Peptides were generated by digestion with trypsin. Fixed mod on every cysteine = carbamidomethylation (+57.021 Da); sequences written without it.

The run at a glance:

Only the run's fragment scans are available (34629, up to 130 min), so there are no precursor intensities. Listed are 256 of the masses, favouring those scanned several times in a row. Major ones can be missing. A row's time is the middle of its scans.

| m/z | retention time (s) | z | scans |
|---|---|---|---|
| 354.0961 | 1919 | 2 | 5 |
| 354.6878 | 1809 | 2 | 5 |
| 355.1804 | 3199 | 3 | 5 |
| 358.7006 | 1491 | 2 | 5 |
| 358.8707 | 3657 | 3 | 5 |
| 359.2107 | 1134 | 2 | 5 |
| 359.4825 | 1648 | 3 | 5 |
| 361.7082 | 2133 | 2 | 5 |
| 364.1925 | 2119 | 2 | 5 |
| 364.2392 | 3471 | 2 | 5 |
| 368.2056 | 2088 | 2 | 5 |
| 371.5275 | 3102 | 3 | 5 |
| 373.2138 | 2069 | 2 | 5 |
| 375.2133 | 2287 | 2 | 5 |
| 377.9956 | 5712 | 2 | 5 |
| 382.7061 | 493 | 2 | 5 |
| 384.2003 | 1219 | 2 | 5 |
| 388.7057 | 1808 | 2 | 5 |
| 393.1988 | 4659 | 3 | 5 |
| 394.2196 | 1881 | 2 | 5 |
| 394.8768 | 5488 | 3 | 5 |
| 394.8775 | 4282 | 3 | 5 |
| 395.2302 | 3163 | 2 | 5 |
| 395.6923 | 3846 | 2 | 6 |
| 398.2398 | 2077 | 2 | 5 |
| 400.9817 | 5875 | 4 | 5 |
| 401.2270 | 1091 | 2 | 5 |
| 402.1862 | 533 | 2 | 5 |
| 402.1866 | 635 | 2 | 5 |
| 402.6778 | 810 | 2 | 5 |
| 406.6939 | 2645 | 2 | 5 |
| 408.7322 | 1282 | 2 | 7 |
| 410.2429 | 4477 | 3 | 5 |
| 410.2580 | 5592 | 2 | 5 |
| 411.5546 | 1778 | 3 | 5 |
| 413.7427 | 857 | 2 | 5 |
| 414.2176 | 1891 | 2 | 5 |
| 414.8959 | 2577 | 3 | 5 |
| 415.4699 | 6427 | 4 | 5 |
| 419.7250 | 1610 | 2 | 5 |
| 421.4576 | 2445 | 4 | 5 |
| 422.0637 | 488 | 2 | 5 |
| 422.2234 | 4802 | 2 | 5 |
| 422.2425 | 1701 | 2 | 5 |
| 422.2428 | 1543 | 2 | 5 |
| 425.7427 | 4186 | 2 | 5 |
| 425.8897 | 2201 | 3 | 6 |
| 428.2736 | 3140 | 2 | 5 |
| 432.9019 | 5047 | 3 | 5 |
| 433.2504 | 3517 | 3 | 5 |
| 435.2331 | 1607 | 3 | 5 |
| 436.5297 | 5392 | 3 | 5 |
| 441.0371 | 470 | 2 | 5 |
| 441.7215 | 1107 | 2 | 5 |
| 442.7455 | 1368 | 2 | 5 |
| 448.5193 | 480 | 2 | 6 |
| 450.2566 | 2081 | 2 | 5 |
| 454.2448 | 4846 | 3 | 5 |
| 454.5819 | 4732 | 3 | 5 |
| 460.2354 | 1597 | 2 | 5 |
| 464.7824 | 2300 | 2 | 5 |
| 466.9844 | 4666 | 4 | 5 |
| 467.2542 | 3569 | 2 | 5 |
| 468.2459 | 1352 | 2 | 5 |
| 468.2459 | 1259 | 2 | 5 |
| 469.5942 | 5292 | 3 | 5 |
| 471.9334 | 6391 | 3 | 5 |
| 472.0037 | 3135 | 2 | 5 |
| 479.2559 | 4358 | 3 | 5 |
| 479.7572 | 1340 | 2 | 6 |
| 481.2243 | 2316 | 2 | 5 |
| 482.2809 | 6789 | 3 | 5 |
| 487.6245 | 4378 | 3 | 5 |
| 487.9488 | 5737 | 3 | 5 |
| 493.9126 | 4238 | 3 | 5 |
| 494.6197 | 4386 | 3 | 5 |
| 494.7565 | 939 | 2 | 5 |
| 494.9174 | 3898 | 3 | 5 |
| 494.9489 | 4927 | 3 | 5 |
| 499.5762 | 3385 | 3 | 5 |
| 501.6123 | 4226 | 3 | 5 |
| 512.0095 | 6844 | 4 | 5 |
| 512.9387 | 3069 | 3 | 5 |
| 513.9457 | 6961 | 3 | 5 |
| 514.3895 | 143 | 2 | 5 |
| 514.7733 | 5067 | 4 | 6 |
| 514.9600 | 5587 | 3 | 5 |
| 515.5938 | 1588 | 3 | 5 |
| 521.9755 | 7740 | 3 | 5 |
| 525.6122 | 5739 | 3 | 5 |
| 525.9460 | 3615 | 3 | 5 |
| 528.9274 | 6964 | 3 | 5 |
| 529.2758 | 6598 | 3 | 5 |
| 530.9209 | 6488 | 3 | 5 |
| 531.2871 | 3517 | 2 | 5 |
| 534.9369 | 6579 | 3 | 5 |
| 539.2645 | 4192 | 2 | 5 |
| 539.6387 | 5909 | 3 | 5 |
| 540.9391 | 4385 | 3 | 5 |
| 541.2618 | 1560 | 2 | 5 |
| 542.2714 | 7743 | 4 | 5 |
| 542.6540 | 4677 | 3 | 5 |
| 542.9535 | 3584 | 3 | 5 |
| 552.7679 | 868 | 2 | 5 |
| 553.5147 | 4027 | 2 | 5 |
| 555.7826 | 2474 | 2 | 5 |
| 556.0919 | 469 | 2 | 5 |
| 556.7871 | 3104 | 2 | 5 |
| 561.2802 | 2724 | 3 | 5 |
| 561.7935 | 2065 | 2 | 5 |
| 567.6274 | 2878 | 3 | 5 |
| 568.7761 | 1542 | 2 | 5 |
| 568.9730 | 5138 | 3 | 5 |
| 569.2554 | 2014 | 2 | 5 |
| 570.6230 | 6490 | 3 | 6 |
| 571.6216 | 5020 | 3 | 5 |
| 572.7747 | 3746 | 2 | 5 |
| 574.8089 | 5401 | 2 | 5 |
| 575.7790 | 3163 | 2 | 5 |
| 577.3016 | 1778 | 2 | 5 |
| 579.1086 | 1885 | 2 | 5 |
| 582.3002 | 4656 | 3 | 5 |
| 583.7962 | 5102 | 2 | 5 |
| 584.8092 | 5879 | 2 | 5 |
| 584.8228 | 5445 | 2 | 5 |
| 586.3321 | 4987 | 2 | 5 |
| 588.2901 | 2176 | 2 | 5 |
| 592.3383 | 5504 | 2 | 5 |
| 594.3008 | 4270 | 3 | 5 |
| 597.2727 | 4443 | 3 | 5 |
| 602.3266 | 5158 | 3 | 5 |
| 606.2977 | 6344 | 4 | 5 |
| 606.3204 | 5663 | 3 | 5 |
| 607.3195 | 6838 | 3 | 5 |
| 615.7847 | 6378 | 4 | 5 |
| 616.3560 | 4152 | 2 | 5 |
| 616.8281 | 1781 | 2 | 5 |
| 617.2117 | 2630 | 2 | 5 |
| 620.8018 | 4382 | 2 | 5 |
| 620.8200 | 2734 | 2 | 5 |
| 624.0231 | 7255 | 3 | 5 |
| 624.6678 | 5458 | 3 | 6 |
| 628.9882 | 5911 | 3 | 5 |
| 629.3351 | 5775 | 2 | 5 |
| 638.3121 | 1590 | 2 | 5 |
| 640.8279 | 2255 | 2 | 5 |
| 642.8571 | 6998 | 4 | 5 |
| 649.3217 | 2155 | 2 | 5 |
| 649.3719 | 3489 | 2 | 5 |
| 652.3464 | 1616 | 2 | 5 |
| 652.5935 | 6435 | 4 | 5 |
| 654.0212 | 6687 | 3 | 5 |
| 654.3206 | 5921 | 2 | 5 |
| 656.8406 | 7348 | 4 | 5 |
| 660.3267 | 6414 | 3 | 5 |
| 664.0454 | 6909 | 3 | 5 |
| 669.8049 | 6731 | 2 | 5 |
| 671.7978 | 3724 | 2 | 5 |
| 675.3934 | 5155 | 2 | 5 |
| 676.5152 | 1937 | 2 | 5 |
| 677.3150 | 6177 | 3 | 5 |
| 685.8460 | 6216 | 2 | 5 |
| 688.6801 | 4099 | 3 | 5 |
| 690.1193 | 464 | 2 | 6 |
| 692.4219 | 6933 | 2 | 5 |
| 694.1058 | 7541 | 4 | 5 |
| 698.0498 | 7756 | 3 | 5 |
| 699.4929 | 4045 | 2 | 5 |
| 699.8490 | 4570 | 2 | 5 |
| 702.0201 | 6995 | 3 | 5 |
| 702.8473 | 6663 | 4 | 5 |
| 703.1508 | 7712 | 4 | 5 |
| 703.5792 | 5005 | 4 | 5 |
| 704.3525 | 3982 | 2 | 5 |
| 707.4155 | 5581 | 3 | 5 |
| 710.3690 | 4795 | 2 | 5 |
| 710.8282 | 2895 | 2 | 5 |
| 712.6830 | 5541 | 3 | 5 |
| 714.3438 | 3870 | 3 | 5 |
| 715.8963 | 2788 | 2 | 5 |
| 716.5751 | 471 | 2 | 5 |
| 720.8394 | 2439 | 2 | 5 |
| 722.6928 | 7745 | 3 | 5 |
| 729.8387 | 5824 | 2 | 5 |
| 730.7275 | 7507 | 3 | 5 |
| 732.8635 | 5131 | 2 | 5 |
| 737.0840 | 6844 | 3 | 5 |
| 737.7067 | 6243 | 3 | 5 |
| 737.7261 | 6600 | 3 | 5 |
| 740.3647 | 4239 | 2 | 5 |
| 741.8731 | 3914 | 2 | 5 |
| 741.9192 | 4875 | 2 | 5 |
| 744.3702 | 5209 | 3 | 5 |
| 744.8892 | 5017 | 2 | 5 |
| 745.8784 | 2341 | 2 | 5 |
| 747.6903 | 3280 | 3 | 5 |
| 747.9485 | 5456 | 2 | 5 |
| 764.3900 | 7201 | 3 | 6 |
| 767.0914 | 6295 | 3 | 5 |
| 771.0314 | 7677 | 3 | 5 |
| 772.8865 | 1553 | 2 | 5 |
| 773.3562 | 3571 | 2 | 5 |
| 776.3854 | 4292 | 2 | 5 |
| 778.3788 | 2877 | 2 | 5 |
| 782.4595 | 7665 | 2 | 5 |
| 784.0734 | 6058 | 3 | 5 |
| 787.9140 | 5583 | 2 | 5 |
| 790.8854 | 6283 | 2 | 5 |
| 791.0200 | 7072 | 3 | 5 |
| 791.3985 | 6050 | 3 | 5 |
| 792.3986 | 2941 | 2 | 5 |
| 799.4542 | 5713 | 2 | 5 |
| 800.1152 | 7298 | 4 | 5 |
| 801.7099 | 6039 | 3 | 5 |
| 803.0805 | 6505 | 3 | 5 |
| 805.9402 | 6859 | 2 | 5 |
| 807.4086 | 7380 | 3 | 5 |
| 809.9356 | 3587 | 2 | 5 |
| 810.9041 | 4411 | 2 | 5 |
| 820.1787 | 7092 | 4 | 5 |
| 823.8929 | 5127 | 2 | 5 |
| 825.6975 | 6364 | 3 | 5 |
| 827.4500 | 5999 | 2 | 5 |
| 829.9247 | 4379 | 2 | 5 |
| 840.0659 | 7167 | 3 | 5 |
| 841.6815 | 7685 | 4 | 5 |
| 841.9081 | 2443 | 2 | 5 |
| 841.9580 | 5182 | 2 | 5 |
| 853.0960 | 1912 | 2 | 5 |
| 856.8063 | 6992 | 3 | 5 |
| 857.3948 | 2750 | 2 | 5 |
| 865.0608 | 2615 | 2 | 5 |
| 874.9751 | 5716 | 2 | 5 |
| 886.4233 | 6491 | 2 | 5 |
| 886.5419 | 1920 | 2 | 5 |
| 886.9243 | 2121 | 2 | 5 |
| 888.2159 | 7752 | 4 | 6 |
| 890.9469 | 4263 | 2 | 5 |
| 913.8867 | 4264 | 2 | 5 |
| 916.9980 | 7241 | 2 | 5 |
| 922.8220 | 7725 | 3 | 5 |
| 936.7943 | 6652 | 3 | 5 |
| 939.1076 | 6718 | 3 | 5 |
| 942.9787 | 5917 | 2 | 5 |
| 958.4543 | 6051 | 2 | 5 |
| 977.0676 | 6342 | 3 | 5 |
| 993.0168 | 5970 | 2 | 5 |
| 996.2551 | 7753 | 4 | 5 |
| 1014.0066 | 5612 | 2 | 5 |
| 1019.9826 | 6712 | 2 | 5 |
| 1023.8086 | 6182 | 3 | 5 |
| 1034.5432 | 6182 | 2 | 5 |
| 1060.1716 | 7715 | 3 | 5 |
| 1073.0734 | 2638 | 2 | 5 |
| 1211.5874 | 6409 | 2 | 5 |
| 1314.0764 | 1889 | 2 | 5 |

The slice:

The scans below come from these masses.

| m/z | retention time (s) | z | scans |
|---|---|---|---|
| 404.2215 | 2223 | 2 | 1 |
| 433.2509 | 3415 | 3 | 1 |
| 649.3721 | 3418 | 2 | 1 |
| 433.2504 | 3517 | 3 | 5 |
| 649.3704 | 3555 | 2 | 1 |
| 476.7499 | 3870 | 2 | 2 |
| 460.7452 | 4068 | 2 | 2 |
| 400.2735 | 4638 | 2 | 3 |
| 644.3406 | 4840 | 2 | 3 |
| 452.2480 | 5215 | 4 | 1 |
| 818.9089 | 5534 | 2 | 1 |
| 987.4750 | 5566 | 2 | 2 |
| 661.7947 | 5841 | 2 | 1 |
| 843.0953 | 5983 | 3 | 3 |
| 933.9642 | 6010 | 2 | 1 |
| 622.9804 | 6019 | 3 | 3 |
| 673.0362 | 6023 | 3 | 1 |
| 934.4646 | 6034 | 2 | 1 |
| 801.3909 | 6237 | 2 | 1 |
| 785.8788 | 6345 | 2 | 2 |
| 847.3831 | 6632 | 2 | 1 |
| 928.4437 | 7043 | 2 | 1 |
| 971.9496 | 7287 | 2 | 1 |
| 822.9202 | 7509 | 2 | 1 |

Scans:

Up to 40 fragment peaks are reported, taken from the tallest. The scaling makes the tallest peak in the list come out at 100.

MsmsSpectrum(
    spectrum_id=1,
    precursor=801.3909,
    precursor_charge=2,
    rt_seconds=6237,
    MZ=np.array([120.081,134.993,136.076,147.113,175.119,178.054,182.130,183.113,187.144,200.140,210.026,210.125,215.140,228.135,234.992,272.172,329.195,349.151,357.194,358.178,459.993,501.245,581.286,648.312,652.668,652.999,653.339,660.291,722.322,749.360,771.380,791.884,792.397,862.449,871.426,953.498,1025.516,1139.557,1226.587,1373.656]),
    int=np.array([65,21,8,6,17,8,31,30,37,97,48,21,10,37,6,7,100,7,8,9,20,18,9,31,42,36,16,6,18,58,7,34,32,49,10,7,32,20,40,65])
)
Fragment annotation: {"120.08": "imm F", "136.08": "imm Y", "175.12": "y1", "187.14": "internal LT-CO", "200.14": "a2", "210.13": "b2-H2O", "215.14": "internal LT", "228.14": "b2", "272.17": "y2", "329.20": "y3", "349.15": "internal FSN", "357.19": "b3-H2O", "358.18": "b3-NH3", "501.25": "y5", "648.31": "y6", "722.32": "b6-NH3", "749.36": "y7", "791.88": "precursor-H2O²⁺", "862.45": "y8", "1025.52": "y9", "1139.56": "y10", "1226.59": "y11", "1373.66": "y12"}
Matches: {"QVFSNYLTFGDGPR as its M+1 isotope": "almost certain"}

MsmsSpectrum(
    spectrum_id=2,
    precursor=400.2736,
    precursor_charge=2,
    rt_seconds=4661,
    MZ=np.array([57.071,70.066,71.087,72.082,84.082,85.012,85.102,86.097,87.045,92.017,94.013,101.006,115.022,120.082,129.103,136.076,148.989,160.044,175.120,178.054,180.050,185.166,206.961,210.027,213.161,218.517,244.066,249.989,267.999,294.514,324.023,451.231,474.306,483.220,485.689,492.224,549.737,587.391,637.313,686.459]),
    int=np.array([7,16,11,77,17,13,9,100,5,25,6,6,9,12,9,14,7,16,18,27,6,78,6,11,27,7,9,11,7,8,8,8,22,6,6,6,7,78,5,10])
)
Fragment annotation: {"72.08": "imm V", "86.10": "imm L/I", "175.12": "y1", "185.17": "a2", "213.16": "b2", "474.31": "y4", "587.39": "y5", "686.46": "y6"}
Matches: {"LVLSLVR": "highly likely"}

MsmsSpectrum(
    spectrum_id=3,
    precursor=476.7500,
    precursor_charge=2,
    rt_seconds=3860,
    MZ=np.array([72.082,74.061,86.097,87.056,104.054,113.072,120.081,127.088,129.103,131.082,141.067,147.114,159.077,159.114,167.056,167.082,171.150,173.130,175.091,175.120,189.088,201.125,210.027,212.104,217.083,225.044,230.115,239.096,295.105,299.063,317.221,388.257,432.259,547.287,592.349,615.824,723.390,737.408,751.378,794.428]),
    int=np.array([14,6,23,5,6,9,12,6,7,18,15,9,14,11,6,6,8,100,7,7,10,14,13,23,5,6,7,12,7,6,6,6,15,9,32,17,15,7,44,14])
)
Fragment annotation: {"74.06": "imm T", "86.10": "imm L/I", "104.05": "imm M", "120.08": "imm F", "129.10": "y1-H2O", "131.08": "a2", "141.07": "b2-H2O", "147.11": "y1", "159.08": "b2", "212.10": "b3-H2O", "230.12": "b3", "317.22": "y3", "388.26": "y4", "592.35": "y6", "723.39": "y7", "794.43": "y8"}
Matches: {"GTAMGFAGIK": "highly likely"}

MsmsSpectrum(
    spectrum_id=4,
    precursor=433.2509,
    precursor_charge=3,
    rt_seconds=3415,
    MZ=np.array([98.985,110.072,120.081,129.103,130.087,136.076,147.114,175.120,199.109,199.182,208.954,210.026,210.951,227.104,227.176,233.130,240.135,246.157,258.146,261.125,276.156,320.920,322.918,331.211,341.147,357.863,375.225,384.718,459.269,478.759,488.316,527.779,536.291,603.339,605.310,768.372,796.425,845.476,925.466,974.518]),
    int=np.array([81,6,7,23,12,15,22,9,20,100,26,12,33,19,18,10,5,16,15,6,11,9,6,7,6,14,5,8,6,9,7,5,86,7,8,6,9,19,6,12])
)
Fragment annotation: {"129.10": "y1-H2O", "130.09": "y1-NH3", "147.11": "y1", "199.11": "internal PE-CO", "199.18": "a2", "227.10": "internal PE", "227.18": "b2", "258.15": "y2-H2O", "276.16": "y2", "341.15": "internal PEN", "357.86": "y9³⁺", "375.23": "y3", "478.76": "y8-H2O²⁺", "527.78": "y9-NH3²⁺", "536.29": "y9²⁺", "603.34": "y5", "845.48": "y7", "974.52": "y8"}
Matches: {"LIPENKDLVEK": "almost certain"}

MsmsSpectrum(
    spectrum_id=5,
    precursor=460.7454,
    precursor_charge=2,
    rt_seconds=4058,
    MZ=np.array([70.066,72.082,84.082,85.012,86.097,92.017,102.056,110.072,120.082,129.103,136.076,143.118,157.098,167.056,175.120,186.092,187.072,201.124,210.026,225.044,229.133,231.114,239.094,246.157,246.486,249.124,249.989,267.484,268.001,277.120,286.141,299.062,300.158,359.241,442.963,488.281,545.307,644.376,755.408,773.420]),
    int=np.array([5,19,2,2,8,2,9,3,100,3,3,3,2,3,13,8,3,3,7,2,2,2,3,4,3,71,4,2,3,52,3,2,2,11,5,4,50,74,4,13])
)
Fragment annotation: {"86.10": "imm L/I", "102.06": "imm E", "120.08": "imm F", "175.12": "y1", "187.07": "internal GE", "229.13": "y2-NH3", "246.16": "y2", "286.14": "internal DLG", "300.16": "internal LGE", "359.24": "y3", "488.28": "y4", "545.31": "y5", "755.41": "y7-H2O", "773.42": "y7"}
Matches: {"FDLGELAR": "highly likely"}

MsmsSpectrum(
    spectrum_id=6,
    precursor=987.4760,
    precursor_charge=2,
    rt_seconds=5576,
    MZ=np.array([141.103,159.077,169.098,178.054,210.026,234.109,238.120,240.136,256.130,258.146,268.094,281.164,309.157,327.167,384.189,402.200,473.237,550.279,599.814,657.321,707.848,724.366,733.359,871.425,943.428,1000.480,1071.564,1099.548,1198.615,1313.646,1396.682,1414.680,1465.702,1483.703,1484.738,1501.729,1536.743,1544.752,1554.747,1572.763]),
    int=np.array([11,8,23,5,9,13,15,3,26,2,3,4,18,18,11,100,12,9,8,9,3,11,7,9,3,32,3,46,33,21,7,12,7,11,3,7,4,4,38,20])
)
Fragment annotation: {"141.10": "internal AP-CO", "159.08": "b2", "169.10": "internal AP", "234.11": "y3", "238.12": "internal SAP-H2O", "240.14": "b3-H2O", "256.13": "internal SAP", "258.15": "b3", "327.17": "internal SAPA", "384.19": "y5-H2O", "402.20": "y5", "473.24": "y6", "550.28": "b10²⁺", "599.81": "b11²⁺", "657.32": "b12²⁺", "707.85": "b13²⁺", "724.37": "b7", "871.43": "b8", "1000.48": "b9", "1099.55": "b10", "1198.62": "b11", "1313.65": "b12", "1396.68": "b13-H2O", "1414.68": "b13", "1483.70": "b14-H2O", "1501.73": "b14", "1554.75": "b15-H2O", "1572.76": "b15"}
Matches: {"SAVITHDFEVVDTSAPASAG": "almost certain"}

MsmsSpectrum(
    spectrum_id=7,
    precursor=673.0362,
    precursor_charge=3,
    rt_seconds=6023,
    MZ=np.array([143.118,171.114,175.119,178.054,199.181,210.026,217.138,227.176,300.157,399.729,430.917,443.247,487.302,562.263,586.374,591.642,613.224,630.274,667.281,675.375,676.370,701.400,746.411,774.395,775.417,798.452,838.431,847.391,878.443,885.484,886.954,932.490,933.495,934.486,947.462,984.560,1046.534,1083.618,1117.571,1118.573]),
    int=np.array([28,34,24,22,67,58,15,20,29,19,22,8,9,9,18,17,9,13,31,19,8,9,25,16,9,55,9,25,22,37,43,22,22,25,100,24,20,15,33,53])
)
Fragment annotation: {"175.12": "y1", "399.73": "y8²⁺", "443.25": "y9²⁺", "487.30": "y5", "586.37": "y6", "701.40": "y7", "798.45": "y8", "885.48": "y9", "934.49": "b8", "984.56": "y10", "1083.62": "y11"}
Matches: {"YKQLGNVMVVSPDVGGVVR": "highly likely"}

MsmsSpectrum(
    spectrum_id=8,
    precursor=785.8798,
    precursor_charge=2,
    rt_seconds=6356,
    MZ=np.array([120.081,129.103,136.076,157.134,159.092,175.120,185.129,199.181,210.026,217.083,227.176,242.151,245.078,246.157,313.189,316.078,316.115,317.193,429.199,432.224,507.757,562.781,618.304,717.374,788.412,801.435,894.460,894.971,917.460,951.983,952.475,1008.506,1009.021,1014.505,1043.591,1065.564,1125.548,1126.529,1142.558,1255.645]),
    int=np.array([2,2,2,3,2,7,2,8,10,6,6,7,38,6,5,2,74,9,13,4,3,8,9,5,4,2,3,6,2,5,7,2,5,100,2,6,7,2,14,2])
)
Fragment annotation: {"157.13": "internal AL-CO", "159.09": "imm W", "175.12": "y1", "185.13": "internal AL", "217.08": "a2", "242.15": "internal LQ", "245.08": "b2", "246.16": "y2", "313.19": "internal ALQ", "316.12": "b3", "317.19": "y3", "429.20": "b4", "432.22": "y4", "507.76": "y9²⁺", "562.78": "y10-H2O²⁺", "618.30": "y5", "717.37": "y6", "788.41": "y7", "917.46": "y8", "1014.51": "y9", "1125.55": "y10-NH3", "1142.56": "y10", "1255.65": "y11"}
Matches: {"DEALQPEAVWDAAR": "almost certain"}

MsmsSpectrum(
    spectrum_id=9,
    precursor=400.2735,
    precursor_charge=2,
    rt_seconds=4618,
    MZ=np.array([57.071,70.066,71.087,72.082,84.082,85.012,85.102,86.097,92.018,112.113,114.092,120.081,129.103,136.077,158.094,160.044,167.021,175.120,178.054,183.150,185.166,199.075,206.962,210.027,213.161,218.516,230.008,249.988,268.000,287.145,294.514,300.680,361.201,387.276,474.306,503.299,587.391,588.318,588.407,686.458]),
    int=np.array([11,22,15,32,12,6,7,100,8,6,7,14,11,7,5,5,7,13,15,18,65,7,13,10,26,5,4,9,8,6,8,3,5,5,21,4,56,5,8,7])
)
Same precursor as scan 2. Recurring here: scan 2's b2, y1, y4, y5 and y6.
Fragment annotation: {"72.08": "imm V", "86.10": "imm L/I", "158.09": "y1-NH3", "175.12": "y1", "185.17": "a2", "213.16": "b2", "387.28": "y3", "474.31": "y4", "587.39": "y5", "686.46": "y6"}
Matches: {"LVLSLVR": "almost certain"}

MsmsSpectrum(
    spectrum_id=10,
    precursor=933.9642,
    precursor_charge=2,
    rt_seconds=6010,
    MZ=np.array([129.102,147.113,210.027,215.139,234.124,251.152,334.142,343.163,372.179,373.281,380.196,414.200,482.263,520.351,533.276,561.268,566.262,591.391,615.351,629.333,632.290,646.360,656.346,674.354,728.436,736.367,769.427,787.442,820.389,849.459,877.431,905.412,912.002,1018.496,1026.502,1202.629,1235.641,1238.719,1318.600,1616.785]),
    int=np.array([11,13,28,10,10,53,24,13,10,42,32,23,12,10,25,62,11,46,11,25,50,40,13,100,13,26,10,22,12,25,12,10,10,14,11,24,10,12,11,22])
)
Fragment annotation: {"129.10": "y1-H2O", "147.11": "y1", "251.15": "b2", "380.20": "b3", "566.26": "b5", "632.29": "y6", "736.37": "b7", "849.46": "b8", "877.43": "y16²⁺", "905.41": "y8", "1018.50": "y9", "1202.63": "y11", "1235.64": "b11", "1616.79": "y15"}
Matches: {"LHEADVAILCLPDDASK": "almost certain"}

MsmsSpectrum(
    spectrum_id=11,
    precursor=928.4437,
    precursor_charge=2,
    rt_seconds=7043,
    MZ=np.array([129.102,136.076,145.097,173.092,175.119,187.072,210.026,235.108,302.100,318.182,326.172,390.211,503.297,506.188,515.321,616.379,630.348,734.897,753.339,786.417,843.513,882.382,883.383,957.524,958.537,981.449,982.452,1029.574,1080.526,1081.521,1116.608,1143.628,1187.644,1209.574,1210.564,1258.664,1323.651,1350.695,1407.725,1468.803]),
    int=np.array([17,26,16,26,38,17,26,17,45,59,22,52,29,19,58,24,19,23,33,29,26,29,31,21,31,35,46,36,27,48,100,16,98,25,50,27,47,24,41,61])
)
Fragment annotation: {"136.08": "imm Y", "175.12": "y1", "187.07": "b2", "235.11": "internal YA", "302.10": "b3", "390.21": "y4", "503.30": "y5", "506.19": "b5", "616.38": "y6", "843.51": "y8", "958.54": "y9", "1029.57": "y10", "1116.61": "y11", "1187.64": "y12", "1350.70": "y13", "1407.73": "y14"}
Matches: {"DADFGYASADQVLLGASR": "almost certain"}
Another precursor seems to contribute: GLFAPIDSVEVVDPATVK [z=2] - b3 318.18, y5 515.32, y6 630.35, y9 957.52, y11 1143.63, y12 1258.66, y14 1468.80

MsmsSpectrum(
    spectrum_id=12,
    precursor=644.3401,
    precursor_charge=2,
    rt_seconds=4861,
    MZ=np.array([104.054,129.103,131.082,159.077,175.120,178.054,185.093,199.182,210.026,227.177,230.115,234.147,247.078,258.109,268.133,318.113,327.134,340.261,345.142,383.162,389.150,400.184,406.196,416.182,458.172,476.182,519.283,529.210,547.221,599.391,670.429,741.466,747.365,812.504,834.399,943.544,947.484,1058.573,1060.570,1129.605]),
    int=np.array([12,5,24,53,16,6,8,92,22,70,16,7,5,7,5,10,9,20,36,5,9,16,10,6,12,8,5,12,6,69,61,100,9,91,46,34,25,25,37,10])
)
Fragment annotation: {"104.05": "imm M", "131.08": "a2", "159.08": "b2", "175.12": "y1", "230.12": "b3", "247.08": "internal DM", "258.11": "internal AAD", "318.11": "internal ADM", "327.13": "b4-H2O", "345.14": "b4", "389.15": "internal AADM", "458.17": "b5-H2O", "476.18": "b5", "529.21": "b6-H2O", "547.22": "b6", "599.39": "y5", "670.43": "y6", "741.47": "y7", "812.50": "y8", "943.54": "y9", "1058.57": "y10", "1129.61": "y11"}
Matches: {"SAADMAAAPLTIR": "almost certain"}
Another precursor seems to contribute: IILISNNLGDSK [z=2] - b2 227.18, y2 234.15, b3 340.26, y4 406.20, y5 519.28, y7 747.37, y8 834.40, y9 947.48, y10 1060.57

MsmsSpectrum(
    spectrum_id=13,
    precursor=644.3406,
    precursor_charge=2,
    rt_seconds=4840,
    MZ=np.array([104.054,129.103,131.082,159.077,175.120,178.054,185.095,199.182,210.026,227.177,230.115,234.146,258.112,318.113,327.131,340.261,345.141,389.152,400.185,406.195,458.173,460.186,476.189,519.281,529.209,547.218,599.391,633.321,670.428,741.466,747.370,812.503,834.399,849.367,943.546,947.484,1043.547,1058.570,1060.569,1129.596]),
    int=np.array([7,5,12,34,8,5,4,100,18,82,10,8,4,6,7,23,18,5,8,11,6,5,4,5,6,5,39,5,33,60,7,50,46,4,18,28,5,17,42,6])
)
The same precursor as scan 12 and at about the same time. The peaks in common include scan 12's b6, y1, y5, y6, y7, y8, y9 and y10.
Fragment annotation: {"104.05": "imm M", "131.08": "a2", "159.08": "b2", "175.12": "y1", "230.12": "b3", "258.11": "internal AAD", "318.11": "internal ADM", "327.13": "b4-H2O", "345.14": "b4", "389.15": "internal AADM", "458.17": "b5-H2O", "476.19": "b5", "529.21": "b6-H2O", "547.22": "b6", "599.39": "y5", "670.43": "y6", "741.47": "y7", "812.50": "y8", "943.55": "y9", "1058.57": "y10"}
Matches: {"SAADMAAAPLTIR": "almost certain"}
Another precursor seems to contribute: IILISNNLGDSK [z=2] - b2 227.18, y2 234.15, b3 340.26, y4 406.20, y5 519.28, y6 633.32, y7 747.37, y8 834.40, y9 947.48, y10 1060.57

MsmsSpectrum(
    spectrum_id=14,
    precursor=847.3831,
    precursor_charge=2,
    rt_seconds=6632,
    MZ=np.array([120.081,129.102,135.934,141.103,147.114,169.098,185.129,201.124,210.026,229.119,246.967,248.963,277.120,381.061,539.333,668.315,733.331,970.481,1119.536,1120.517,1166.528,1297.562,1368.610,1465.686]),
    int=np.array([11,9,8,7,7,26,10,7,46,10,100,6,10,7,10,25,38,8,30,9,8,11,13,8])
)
Fragment annotation: {"120.08": "imm F", "129.10": "y1-H2O", "147.11": "y1", "201.12": "a2", "229.12": "b2", "733.33": "y13²⁺", "1166.53": "y10", "1297.56": "y11", "1368.61": "y12"}
Matches: {"VEPAMDDDFGIDLEK": "highly likely"}

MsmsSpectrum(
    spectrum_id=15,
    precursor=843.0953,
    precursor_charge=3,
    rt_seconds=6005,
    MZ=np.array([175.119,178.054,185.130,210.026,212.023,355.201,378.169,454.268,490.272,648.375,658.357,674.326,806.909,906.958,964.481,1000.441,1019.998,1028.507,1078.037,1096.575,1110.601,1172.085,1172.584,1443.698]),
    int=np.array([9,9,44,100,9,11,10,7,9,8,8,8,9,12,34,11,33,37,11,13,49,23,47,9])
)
Fragment annotation: {"185.13": "b2", "355.20": "b4-H2O", "454.27": "b5-H2O", "806.91": "y16²⁺", "906.96": "y18²⁺", "964.48": "y19²⁺", "1000.44": "y9", "1020.00": "y20-NH3²⁺", "1028.51": "y20²⁺", "1078.04": "y21²⁺", "1172.09": "y23²⁺", "1172.58": "y23²⁺ M+1"}
Matches: {"ALSTVQDSLGLGASKVDTAYTGMNK": "highly likely"}

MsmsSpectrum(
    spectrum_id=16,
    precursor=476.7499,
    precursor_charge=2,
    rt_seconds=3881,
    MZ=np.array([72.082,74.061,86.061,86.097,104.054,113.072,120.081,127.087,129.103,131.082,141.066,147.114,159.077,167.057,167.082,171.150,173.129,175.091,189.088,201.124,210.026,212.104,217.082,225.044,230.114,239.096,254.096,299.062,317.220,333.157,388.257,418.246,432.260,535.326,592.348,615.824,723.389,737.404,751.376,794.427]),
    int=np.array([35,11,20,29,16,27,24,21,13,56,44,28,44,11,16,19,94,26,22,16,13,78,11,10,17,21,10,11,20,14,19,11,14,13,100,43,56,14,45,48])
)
Same precursor as scan 3 and at about the same time. Shared peaks include that scan's b2, b3, y1, y3, y4, y6, y7 and y8.
Fragment annotation: {"74.06": "imm T", "86.10": "imm L/I", "104.05": "imm M", "120.08": "imm F", "129.10": "y1-H2O", "131.08": "a2", "141.07": "b2-H2O", "147.11": "y1", "159.08": "b2", "212.10": "b3-H2O", "230.11": "b3", "317.22": "y3", "333.16": "internal GFAG", "388.26": "y4", "535.33": "y5", "592.35": "y6", "723.39": "y7", "794.43": "y8"}
Matches: {"GTAMGFAGIK": "highly likely"}

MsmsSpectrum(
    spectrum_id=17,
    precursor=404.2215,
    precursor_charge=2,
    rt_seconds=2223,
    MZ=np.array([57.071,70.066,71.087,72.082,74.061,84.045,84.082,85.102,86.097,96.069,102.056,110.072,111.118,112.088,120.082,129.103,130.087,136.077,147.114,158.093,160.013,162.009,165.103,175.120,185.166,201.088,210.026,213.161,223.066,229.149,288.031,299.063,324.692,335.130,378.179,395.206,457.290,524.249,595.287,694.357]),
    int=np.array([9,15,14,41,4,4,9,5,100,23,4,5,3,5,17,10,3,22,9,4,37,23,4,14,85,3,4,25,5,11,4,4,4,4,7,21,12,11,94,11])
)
Fragment annotation: {"72.08": "imm V", "84.05": "imm E-H2O", "86.10": "imm L/I", "102.06": "imm E", "112.09": "imm R-NH3", "136.08": "imm Y", "158.09": "y1-NH3", "175.12": "y1", "185.17": "a2", "201.09": "internal AE", "213.16": "b2", "378.18": "y3-NH3", "395.21": "y3", "524.25": "y4", "595.29": "y5", "694.36": "y6"}
Matches: {"LVAEYGR": "almost certain"}

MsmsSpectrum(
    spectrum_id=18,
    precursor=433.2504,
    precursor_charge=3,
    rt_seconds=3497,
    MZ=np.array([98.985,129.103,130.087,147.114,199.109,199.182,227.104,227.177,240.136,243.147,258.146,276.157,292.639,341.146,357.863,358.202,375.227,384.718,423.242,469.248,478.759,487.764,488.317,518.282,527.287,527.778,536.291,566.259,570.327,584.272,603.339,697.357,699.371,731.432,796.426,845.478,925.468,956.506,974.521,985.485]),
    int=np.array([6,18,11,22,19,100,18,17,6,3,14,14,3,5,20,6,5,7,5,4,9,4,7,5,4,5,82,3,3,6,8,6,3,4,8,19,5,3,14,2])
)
The same precursor as scan 4. Shared peaks include scan 4's y1, y2, y3, y5, y7, y8, y9²⁺ and y9³⁺.
Fragment annotation: {"129.10": "y1-H2O", "130.09": "y1-NH3", "147.11": "y1", "199.11": "internal PE-CO", "199.18": "a2", "227.10": "internal PE", "227.18": "b2", "243.15": "internal NK", "258.15": "y2-H2O", "276.16": "y2", "341.15": "internal PEN", "357.86": "y9³⁺", "358.20": "y3-NH3", "375.23": "y3", "423.24": "y7²⁺", "478.76": "y8-H2O²⁺", "487.76": "y8²⁺", "527.29": "y9-H2O²⁺", "527.78": "y9-NH3²⁺", "536.29": "y9²⁺", "584.27": "internal PENKD", "603.34": "y5", "697.36": "internal PENKDL", "731.43": "y6", "845.48": "y7", "956.51": "y8-H2O", "974.52": "y8"}
Matches: {"LIPENKDLVEK": "almost certain"}

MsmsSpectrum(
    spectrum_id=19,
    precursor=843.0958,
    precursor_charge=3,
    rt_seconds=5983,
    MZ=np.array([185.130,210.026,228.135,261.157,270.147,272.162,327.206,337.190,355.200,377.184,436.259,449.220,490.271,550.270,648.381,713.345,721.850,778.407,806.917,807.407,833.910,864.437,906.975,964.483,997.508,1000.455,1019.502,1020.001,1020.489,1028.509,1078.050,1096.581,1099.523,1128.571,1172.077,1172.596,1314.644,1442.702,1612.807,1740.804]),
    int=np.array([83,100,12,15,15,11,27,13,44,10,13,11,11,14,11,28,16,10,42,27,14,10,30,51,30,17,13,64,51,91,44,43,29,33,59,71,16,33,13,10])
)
Same precursor as scan 15 and at about the same time. Shared peaks include that scan's b2, y9, y16²⁺, y18²⁺, y19²⁺, y20²⁺, y21²⁺ and y23²⁺.
Fragment annotation: {"185.13": "b2", "228.14": "internal VQ", "261.16": "y2", "272.16": "b3", "355.20": "b4-H2O", "449.22": "y4", "550.27": "y5", "713.35": "y14-NH3²⁺", "721.85": "y14²⁺", "778.41": "y15²⁺", "806.92": "y16²⁺", "906.98": "y18²⁺", "964.48": "y19²⁺", "1000.46": "y9", "1019.50": "y20-H2O²⁺", "1020.00": "y20-NH3²⁺", "1028.51": "y20²⁺", "1078.05": "y21²⁺", "1099.52": "y10", "1128.57": "y22²⁺", "1172.08": "y23²⁺", "1314.64": "y12", "1442.70": "y14", "1612.81": "y16"}
Matches: {"ALSTVQDSLGLGASKVDTAYTGMNK": "almost certain"}

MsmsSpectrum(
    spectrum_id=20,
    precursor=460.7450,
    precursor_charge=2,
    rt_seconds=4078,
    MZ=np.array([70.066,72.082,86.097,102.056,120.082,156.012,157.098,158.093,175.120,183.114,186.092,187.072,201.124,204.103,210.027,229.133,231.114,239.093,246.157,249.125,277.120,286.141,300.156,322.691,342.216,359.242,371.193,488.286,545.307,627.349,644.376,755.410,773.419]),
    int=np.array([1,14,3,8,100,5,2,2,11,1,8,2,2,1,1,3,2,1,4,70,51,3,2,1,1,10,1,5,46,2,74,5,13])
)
The same precursor as scan 5 and at about the same time. The peaks in common include that scan's y1, y2, y3, y4, y5 and y7.
Fragment annotation: {"86.10": "imm L/I", "102.06": "imm E", "120.08": "imm F", "158.09": "y1-NH3", "175.12": "y1", "187.07": "internal GE", "229.13": "y2-NH3", "246.16": "y2", "286.14": "internal DLG", "300.16": "internal LGE", "342.22": "y3-NH3", "359.24": "y3", "371.19": "internal GELA", "488.29": "y4", "545.31": "y5", "755.41": "y7-H2O", "773.42": "y7"}
Matches: {"FDLGELAR": "almost certain"}

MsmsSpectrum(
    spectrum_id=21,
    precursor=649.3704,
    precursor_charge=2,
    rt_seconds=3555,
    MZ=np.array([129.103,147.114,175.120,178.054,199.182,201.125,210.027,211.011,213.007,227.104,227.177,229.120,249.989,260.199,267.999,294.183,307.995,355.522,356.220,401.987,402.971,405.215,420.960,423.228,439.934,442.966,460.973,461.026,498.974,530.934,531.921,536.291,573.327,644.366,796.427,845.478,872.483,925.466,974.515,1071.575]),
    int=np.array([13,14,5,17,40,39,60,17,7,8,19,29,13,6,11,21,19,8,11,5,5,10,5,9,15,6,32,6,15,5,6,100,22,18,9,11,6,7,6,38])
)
The same neutral mass as scan 18, at another charge. The peaks in common include that scan's b2, y1, y7, y8 and y9²⁺.
Fragment annotation: {"129.10": "y1-H2O", "147.11": "y1", "199.18": "a2", "227.18": "b2", "536.29": "y9²⁺", "845.48": "y7", "974.52": "y8", "1071.58": "y9"}
Matches: {"LIPENKDLVEK": "highly likely"}

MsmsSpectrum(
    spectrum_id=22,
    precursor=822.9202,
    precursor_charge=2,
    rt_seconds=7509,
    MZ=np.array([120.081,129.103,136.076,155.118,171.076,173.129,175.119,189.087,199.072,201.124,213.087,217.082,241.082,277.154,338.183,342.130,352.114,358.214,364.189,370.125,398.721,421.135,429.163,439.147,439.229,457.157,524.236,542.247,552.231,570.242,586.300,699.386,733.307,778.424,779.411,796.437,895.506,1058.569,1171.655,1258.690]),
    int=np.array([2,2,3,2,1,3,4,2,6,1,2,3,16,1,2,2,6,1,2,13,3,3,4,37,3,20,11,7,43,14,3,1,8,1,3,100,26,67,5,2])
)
Fragment annotation: {"120.08": "imm F", "136.08": "imm Y", "173.13": "internal SI-CO", "175.12": "y1", "189.09": "internal ES-CO", "199.07": "internal ES-H2O", "201.12": "internal SI", "217.08": "internal ES", "241.08": "b2-NH3", "277.15": "internal IY", "338.18": "y2", "358.21": "internal PLF", "364.19": "internal SIY", "370.13": "b3-NH3", "398.72": "y6²⁺", "439.23": "y3", "457.16": "b4-NH3", "570.24": "b5-NH3", "586.30": "y4", "699.39": "y5", "733.31": "b6-NH3", "778.42": "y6-H2O", "779.41": "y6-NH3", "796.44": "y6", "895.51": "y7", "1058.57": "y8", "1171.66": "y9", "1258.69": "y10"}
Matches: {"QEESIYVPLFTYR": "almost certain"}

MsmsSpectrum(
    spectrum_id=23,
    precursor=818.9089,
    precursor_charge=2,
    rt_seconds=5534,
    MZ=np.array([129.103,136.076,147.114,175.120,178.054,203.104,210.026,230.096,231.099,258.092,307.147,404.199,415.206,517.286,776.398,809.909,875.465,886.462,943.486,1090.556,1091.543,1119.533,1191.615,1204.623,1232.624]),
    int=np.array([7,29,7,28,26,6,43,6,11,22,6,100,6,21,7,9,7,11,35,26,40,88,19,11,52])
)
Fragment annotation: {"129.10": "y1-H2O", "147.11": "y1", "203.10": "internal TE-CO", "230.10": "internal PC-CO", "231.10": "internal TE", "258.09": "internal PC", "307.15": "y2", "404.20": "y3", "517.29": "y4", "776.40": "b6", "875.47": "b7", "1091.54": "a9", "1119.53": "b9", "1204.62": "a10", "1232.62": "b10"}
Matches: {"RITEFEVEDLPCK as its M+1 isotope": "almost certain"}

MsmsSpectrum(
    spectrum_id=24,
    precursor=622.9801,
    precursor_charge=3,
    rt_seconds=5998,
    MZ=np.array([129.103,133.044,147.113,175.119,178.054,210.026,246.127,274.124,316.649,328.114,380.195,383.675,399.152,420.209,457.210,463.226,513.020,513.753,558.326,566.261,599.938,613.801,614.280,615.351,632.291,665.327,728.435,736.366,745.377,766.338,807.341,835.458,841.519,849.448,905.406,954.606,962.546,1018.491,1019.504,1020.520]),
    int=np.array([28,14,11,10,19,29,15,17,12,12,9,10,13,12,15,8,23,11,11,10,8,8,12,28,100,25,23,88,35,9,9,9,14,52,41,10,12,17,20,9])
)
The same neutral mass as scan 10, in a different charge state and at about the same time. Recurring here: scan 10's b3, b5, b7, b8, y1, y6, y8 and y9.
Fragment annotation: {"129.10": "y1-H2O", "133.04": "imm C(cam)", "147.11": "y1", "246.13": "internal LC-CO", "274.12": "internal LC", "316.65": "y6²⁺", "328.11": "internal PDD", "380.20": "b3", "399.15": "internal PDDA", "420.21": "y4", "566.26": "b5", "614.28": "y6-H2O", "632.29": "y6", "665.33": "b6", "736.37": "b7", "745.38": "y7", "849.45": "b8", "905.41": "y8", "962.55": "b9", "1018.49": "y9"}
Matches: {"LHEADVAILCLPDDASK": "almost certain"}

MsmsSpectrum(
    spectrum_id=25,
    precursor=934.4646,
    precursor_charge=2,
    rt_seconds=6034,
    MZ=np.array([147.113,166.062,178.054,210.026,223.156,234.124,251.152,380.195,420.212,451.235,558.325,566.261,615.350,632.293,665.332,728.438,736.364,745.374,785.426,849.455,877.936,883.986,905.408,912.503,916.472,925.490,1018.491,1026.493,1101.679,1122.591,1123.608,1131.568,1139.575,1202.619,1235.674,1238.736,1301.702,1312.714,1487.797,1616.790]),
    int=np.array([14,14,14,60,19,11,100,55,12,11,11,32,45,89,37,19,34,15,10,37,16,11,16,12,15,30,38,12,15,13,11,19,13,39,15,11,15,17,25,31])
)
Fragment annotation: {"147.11": "y1", "223.16": "a2", "251.15": "b2", "380.20": "b3", "420.21": "y4", "451.24": "b4", "566.26": "b5", "632.29": "y6", "665.33": "b6", "736.36": "b7", "745.37": "y7", "849.46": "b8", "905.41": "y8", "1018.49": "y9", "1131.57": "y10", "1202.62": "y11", "1235.67": "b11", "1301.70": "y12", "1616.79": "y15"}
Matches: {"LHEADVAILCLPDDASK as its M+1 isotope": "almost certain"}

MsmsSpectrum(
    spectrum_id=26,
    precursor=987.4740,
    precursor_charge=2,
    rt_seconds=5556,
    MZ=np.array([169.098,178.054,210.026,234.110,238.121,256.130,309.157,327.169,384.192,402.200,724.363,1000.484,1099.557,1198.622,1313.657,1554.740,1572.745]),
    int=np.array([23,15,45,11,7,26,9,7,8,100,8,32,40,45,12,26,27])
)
The same precursor as scan 6 and at about the same time. Shared peaks include that scan's b7, b9, b10, b11, b12, b15, y3 and y5.
Fragment annotation: {"169.10": "internal AP", "234.11": "y3", "238.12": "internal SAP-H2O", "256.13": "internal SAP", "327.17": "internal SAPA", "384.19": "y5-H2O", "402.20": "y5", "724.36": "b7", "1000.48": "b9", "1099.56": "b10", "1198.62": "b11", "1313.66": "b12", "1554.74": "b15-H2O", "1572.75": "b15"}
Matches: {"SAVITHDFEVVDTSAPASAG": "highly likely"}

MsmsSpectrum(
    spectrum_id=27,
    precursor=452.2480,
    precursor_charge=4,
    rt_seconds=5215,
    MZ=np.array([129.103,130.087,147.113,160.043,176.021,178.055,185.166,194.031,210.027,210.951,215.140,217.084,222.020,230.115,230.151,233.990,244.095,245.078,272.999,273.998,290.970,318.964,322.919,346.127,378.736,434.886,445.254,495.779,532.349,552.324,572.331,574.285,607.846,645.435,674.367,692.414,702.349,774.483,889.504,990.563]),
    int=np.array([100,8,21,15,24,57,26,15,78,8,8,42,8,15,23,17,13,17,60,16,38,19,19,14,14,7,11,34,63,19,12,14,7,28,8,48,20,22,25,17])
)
Fragment annotation: none made
Matches: none found

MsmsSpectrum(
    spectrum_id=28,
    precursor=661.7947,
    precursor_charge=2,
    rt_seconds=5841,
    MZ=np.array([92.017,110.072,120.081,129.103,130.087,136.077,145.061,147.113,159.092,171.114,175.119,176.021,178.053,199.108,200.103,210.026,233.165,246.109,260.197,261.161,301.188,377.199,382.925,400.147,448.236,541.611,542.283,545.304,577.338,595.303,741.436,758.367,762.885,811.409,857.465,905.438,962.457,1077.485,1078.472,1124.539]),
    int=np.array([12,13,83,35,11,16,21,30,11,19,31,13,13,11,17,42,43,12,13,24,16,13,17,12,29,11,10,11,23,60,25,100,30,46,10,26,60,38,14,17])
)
Fragment annotation: {"120.08": "imm F", "136.08": "imm Y", "145.06": "b2", "175.12": "y1", "246.11": "b3", "377.20": "y3", "400.15": "b5-H2O", "448.24": "y4", "595.30": "y5", "758.37": "y6", "905.44": "y7", "962.46": "y8", "1077.49": "y9"}
Matches: {"SGTDGFYFAAMR": "almost certain"}

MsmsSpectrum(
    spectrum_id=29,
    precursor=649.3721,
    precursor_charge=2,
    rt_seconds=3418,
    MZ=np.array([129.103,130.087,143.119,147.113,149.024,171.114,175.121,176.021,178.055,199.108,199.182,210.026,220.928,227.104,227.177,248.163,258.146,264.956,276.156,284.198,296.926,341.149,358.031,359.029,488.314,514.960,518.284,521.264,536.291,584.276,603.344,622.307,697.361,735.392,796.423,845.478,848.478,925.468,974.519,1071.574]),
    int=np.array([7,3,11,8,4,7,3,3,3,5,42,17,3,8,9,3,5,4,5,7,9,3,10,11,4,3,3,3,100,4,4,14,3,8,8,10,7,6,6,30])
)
The same neutral mass as scan 18, in a different charge state. Recurring here: scan 18's b2, y1, y2, y5, y7, y8 and y9²⁺.
Fragment annotation: {"129.10": "y1-H2O", "130.09": "y1-NH3", "147.11": "y1", "199.11": "internal PE-CO", "199.18": "a2", "227.10": "internal PE", "227.18": "b2", "258.15": "y2-H2O", "276.16": "y2", "341.15": "internal PEN", "488.31": "y4", "536.29": "y9²⁺", "603.34": "y5", "697.36": "internal PENKDL", "845.48": "y7", "974.52": "y8", "1071.57": "y9"}
Matches: {"LIPENKDLVEK": "almost certain"}

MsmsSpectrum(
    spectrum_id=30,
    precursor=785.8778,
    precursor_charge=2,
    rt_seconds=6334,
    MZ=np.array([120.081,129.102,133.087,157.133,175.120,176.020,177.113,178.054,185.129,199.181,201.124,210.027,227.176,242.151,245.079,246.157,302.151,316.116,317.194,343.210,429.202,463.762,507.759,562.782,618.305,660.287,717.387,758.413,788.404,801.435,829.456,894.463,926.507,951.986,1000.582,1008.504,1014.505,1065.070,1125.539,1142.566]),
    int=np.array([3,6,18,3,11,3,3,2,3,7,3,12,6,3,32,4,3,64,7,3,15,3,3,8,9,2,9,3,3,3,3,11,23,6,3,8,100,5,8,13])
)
Same precursor as scan 8 and at about the same time. Shared peaks include that scan's y1, y2, y3, y5, y7, y9, y9²⁺ and y10.
Fragment annotation: {"157.13": "internal AL-CO", "175.12": "y1", "185.13": "internal AL", "242.15": "internal LQ", "245.08": "b2", "246.16": "y2", "316.12": "b3", "317.19": "y3", "429.20": "b4", "507.76": "y9²⁺", "562.78": "y10-H2O²⁺", "618.31": "y5", "788.40": "y7", "1014.51": "y9", "1125.54": "y10-NH3", "1142.57": "y10"}
Matches: {"DEALQPEAVWDAAR": "almost certain"}

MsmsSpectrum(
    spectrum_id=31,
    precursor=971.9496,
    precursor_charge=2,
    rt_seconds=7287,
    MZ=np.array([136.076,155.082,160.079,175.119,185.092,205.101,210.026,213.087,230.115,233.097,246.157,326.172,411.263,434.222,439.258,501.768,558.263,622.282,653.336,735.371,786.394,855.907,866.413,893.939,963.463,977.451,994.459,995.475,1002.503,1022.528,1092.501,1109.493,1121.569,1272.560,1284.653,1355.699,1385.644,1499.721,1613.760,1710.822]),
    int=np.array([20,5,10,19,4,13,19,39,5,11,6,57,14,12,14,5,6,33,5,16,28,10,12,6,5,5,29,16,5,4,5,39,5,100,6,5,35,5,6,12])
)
Fragment annotation: {"136.08": "imm Y", "175.12": "y1", "185.09": "internal PD-CO", "205.10": "a2", "213.09": "internal PD", "233.10": "b2", "246.16": "y2", "326.17": "internal PDL", "434.22": "y4", "439.26": "internal PDLI", "558.26": "b5", "622.28": "y6", "653.34": "b6-H2O", "735.37": "y7", "855.91": "y15²⁺", "866.41": "y8", "977.45": "y9-NH3", "994.46": "y9", "1109.49": "y10", "1272.56": "y11", "1385.64": "y12", "1613.76": "y14", "1710.82": "y15"}
Matches: {"MTPDLIYDQMIGMGMAR": "almost certain"}

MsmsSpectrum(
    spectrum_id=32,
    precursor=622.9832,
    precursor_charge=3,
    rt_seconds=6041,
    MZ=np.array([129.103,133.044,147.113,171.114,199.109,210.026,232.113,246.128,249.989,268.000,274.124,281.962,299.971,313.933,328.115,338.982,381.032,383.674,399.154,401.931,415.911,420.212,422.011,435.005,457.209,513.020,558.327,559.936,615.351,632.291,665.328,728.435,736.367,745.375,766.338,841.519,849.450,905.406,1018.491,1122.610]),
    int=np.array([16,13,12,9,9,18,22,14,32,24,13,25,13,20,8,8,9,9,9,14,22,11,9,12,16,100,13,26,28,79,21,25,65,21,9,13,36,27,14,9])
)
The same precursor as scan 24. Recurring here: scan 24's b7, b8, y1, y4, y6, y7, y8 and y9.
Fragment annotation: {"129.10": "y1-H2O", "133.04": "imm C(cam)", "147.11": "y1", "328.12": "internal PDD", "399.15": "internal PDDA", "420.21": "y4", "632.29": "y6", "665.33": "b6", "736.37": "b7", "745.38": "y7", "849.45": "b8", "905.41": "y8", "1018.49": "y9"}
Matches: {"LHEADVAILCLPDDASK": "almost certain"}

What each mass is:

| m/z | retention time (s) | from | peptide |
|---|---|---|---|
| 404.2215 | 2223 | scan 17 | LVAEYGR |
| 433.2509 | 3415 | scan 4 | LIPENKDLVEK |
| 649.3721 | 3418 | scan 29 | LIPENKDLVEK |
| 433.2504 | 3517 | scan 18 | LIPENKDLVEK |
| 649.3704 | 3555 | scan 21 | LIPENKDLVEK |
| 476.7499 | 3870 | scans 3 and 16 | GTAMGFAGIK |
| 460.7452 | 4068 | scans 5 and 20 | FDLGELAR |
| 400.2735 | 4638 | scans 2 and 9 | LVLSLVR |
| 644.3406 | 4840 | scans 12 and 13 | SAADMAAAPLTIR |
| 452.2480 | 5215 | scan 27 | unknown |
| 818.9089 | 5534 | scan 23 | RITEFEVEDLPCK as its M+1 isotope |
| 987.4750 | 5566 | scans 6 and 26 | SAVITHDFEVVDTSAPASAG |
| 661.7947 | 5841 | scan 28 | SGTDGFYFAAMR |
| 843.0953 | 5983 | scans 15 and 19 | ALSTVQDSLGLGASKVDTAYTGMNK |
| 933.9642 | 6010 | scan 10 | LHEADVAILCLPDDASK |
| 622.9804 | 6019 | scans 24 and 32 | LHEADVAILCLPDDASK |
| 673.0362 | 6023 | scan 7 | YKQLGNVMVVSPDVGGVVR |
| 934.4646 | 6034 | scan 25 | LHEADVAILCLPDDASK as its M+1 isotope |
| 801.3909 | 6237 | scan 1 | QVFSNYLTFGDGPR as its M+1 isotope |
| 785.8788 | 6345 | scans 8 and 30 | DEALQPEAVWDAAR |
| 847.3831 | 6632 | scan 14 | VEPAMDDDFGIDLEK |
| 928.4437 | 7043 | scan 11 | DADFGYASADQVLLGASR |
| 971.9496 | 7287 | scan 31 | MTPDLIYDQMIGMGMAR |
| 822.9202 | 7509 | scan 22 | QEESIYVPLFTYR |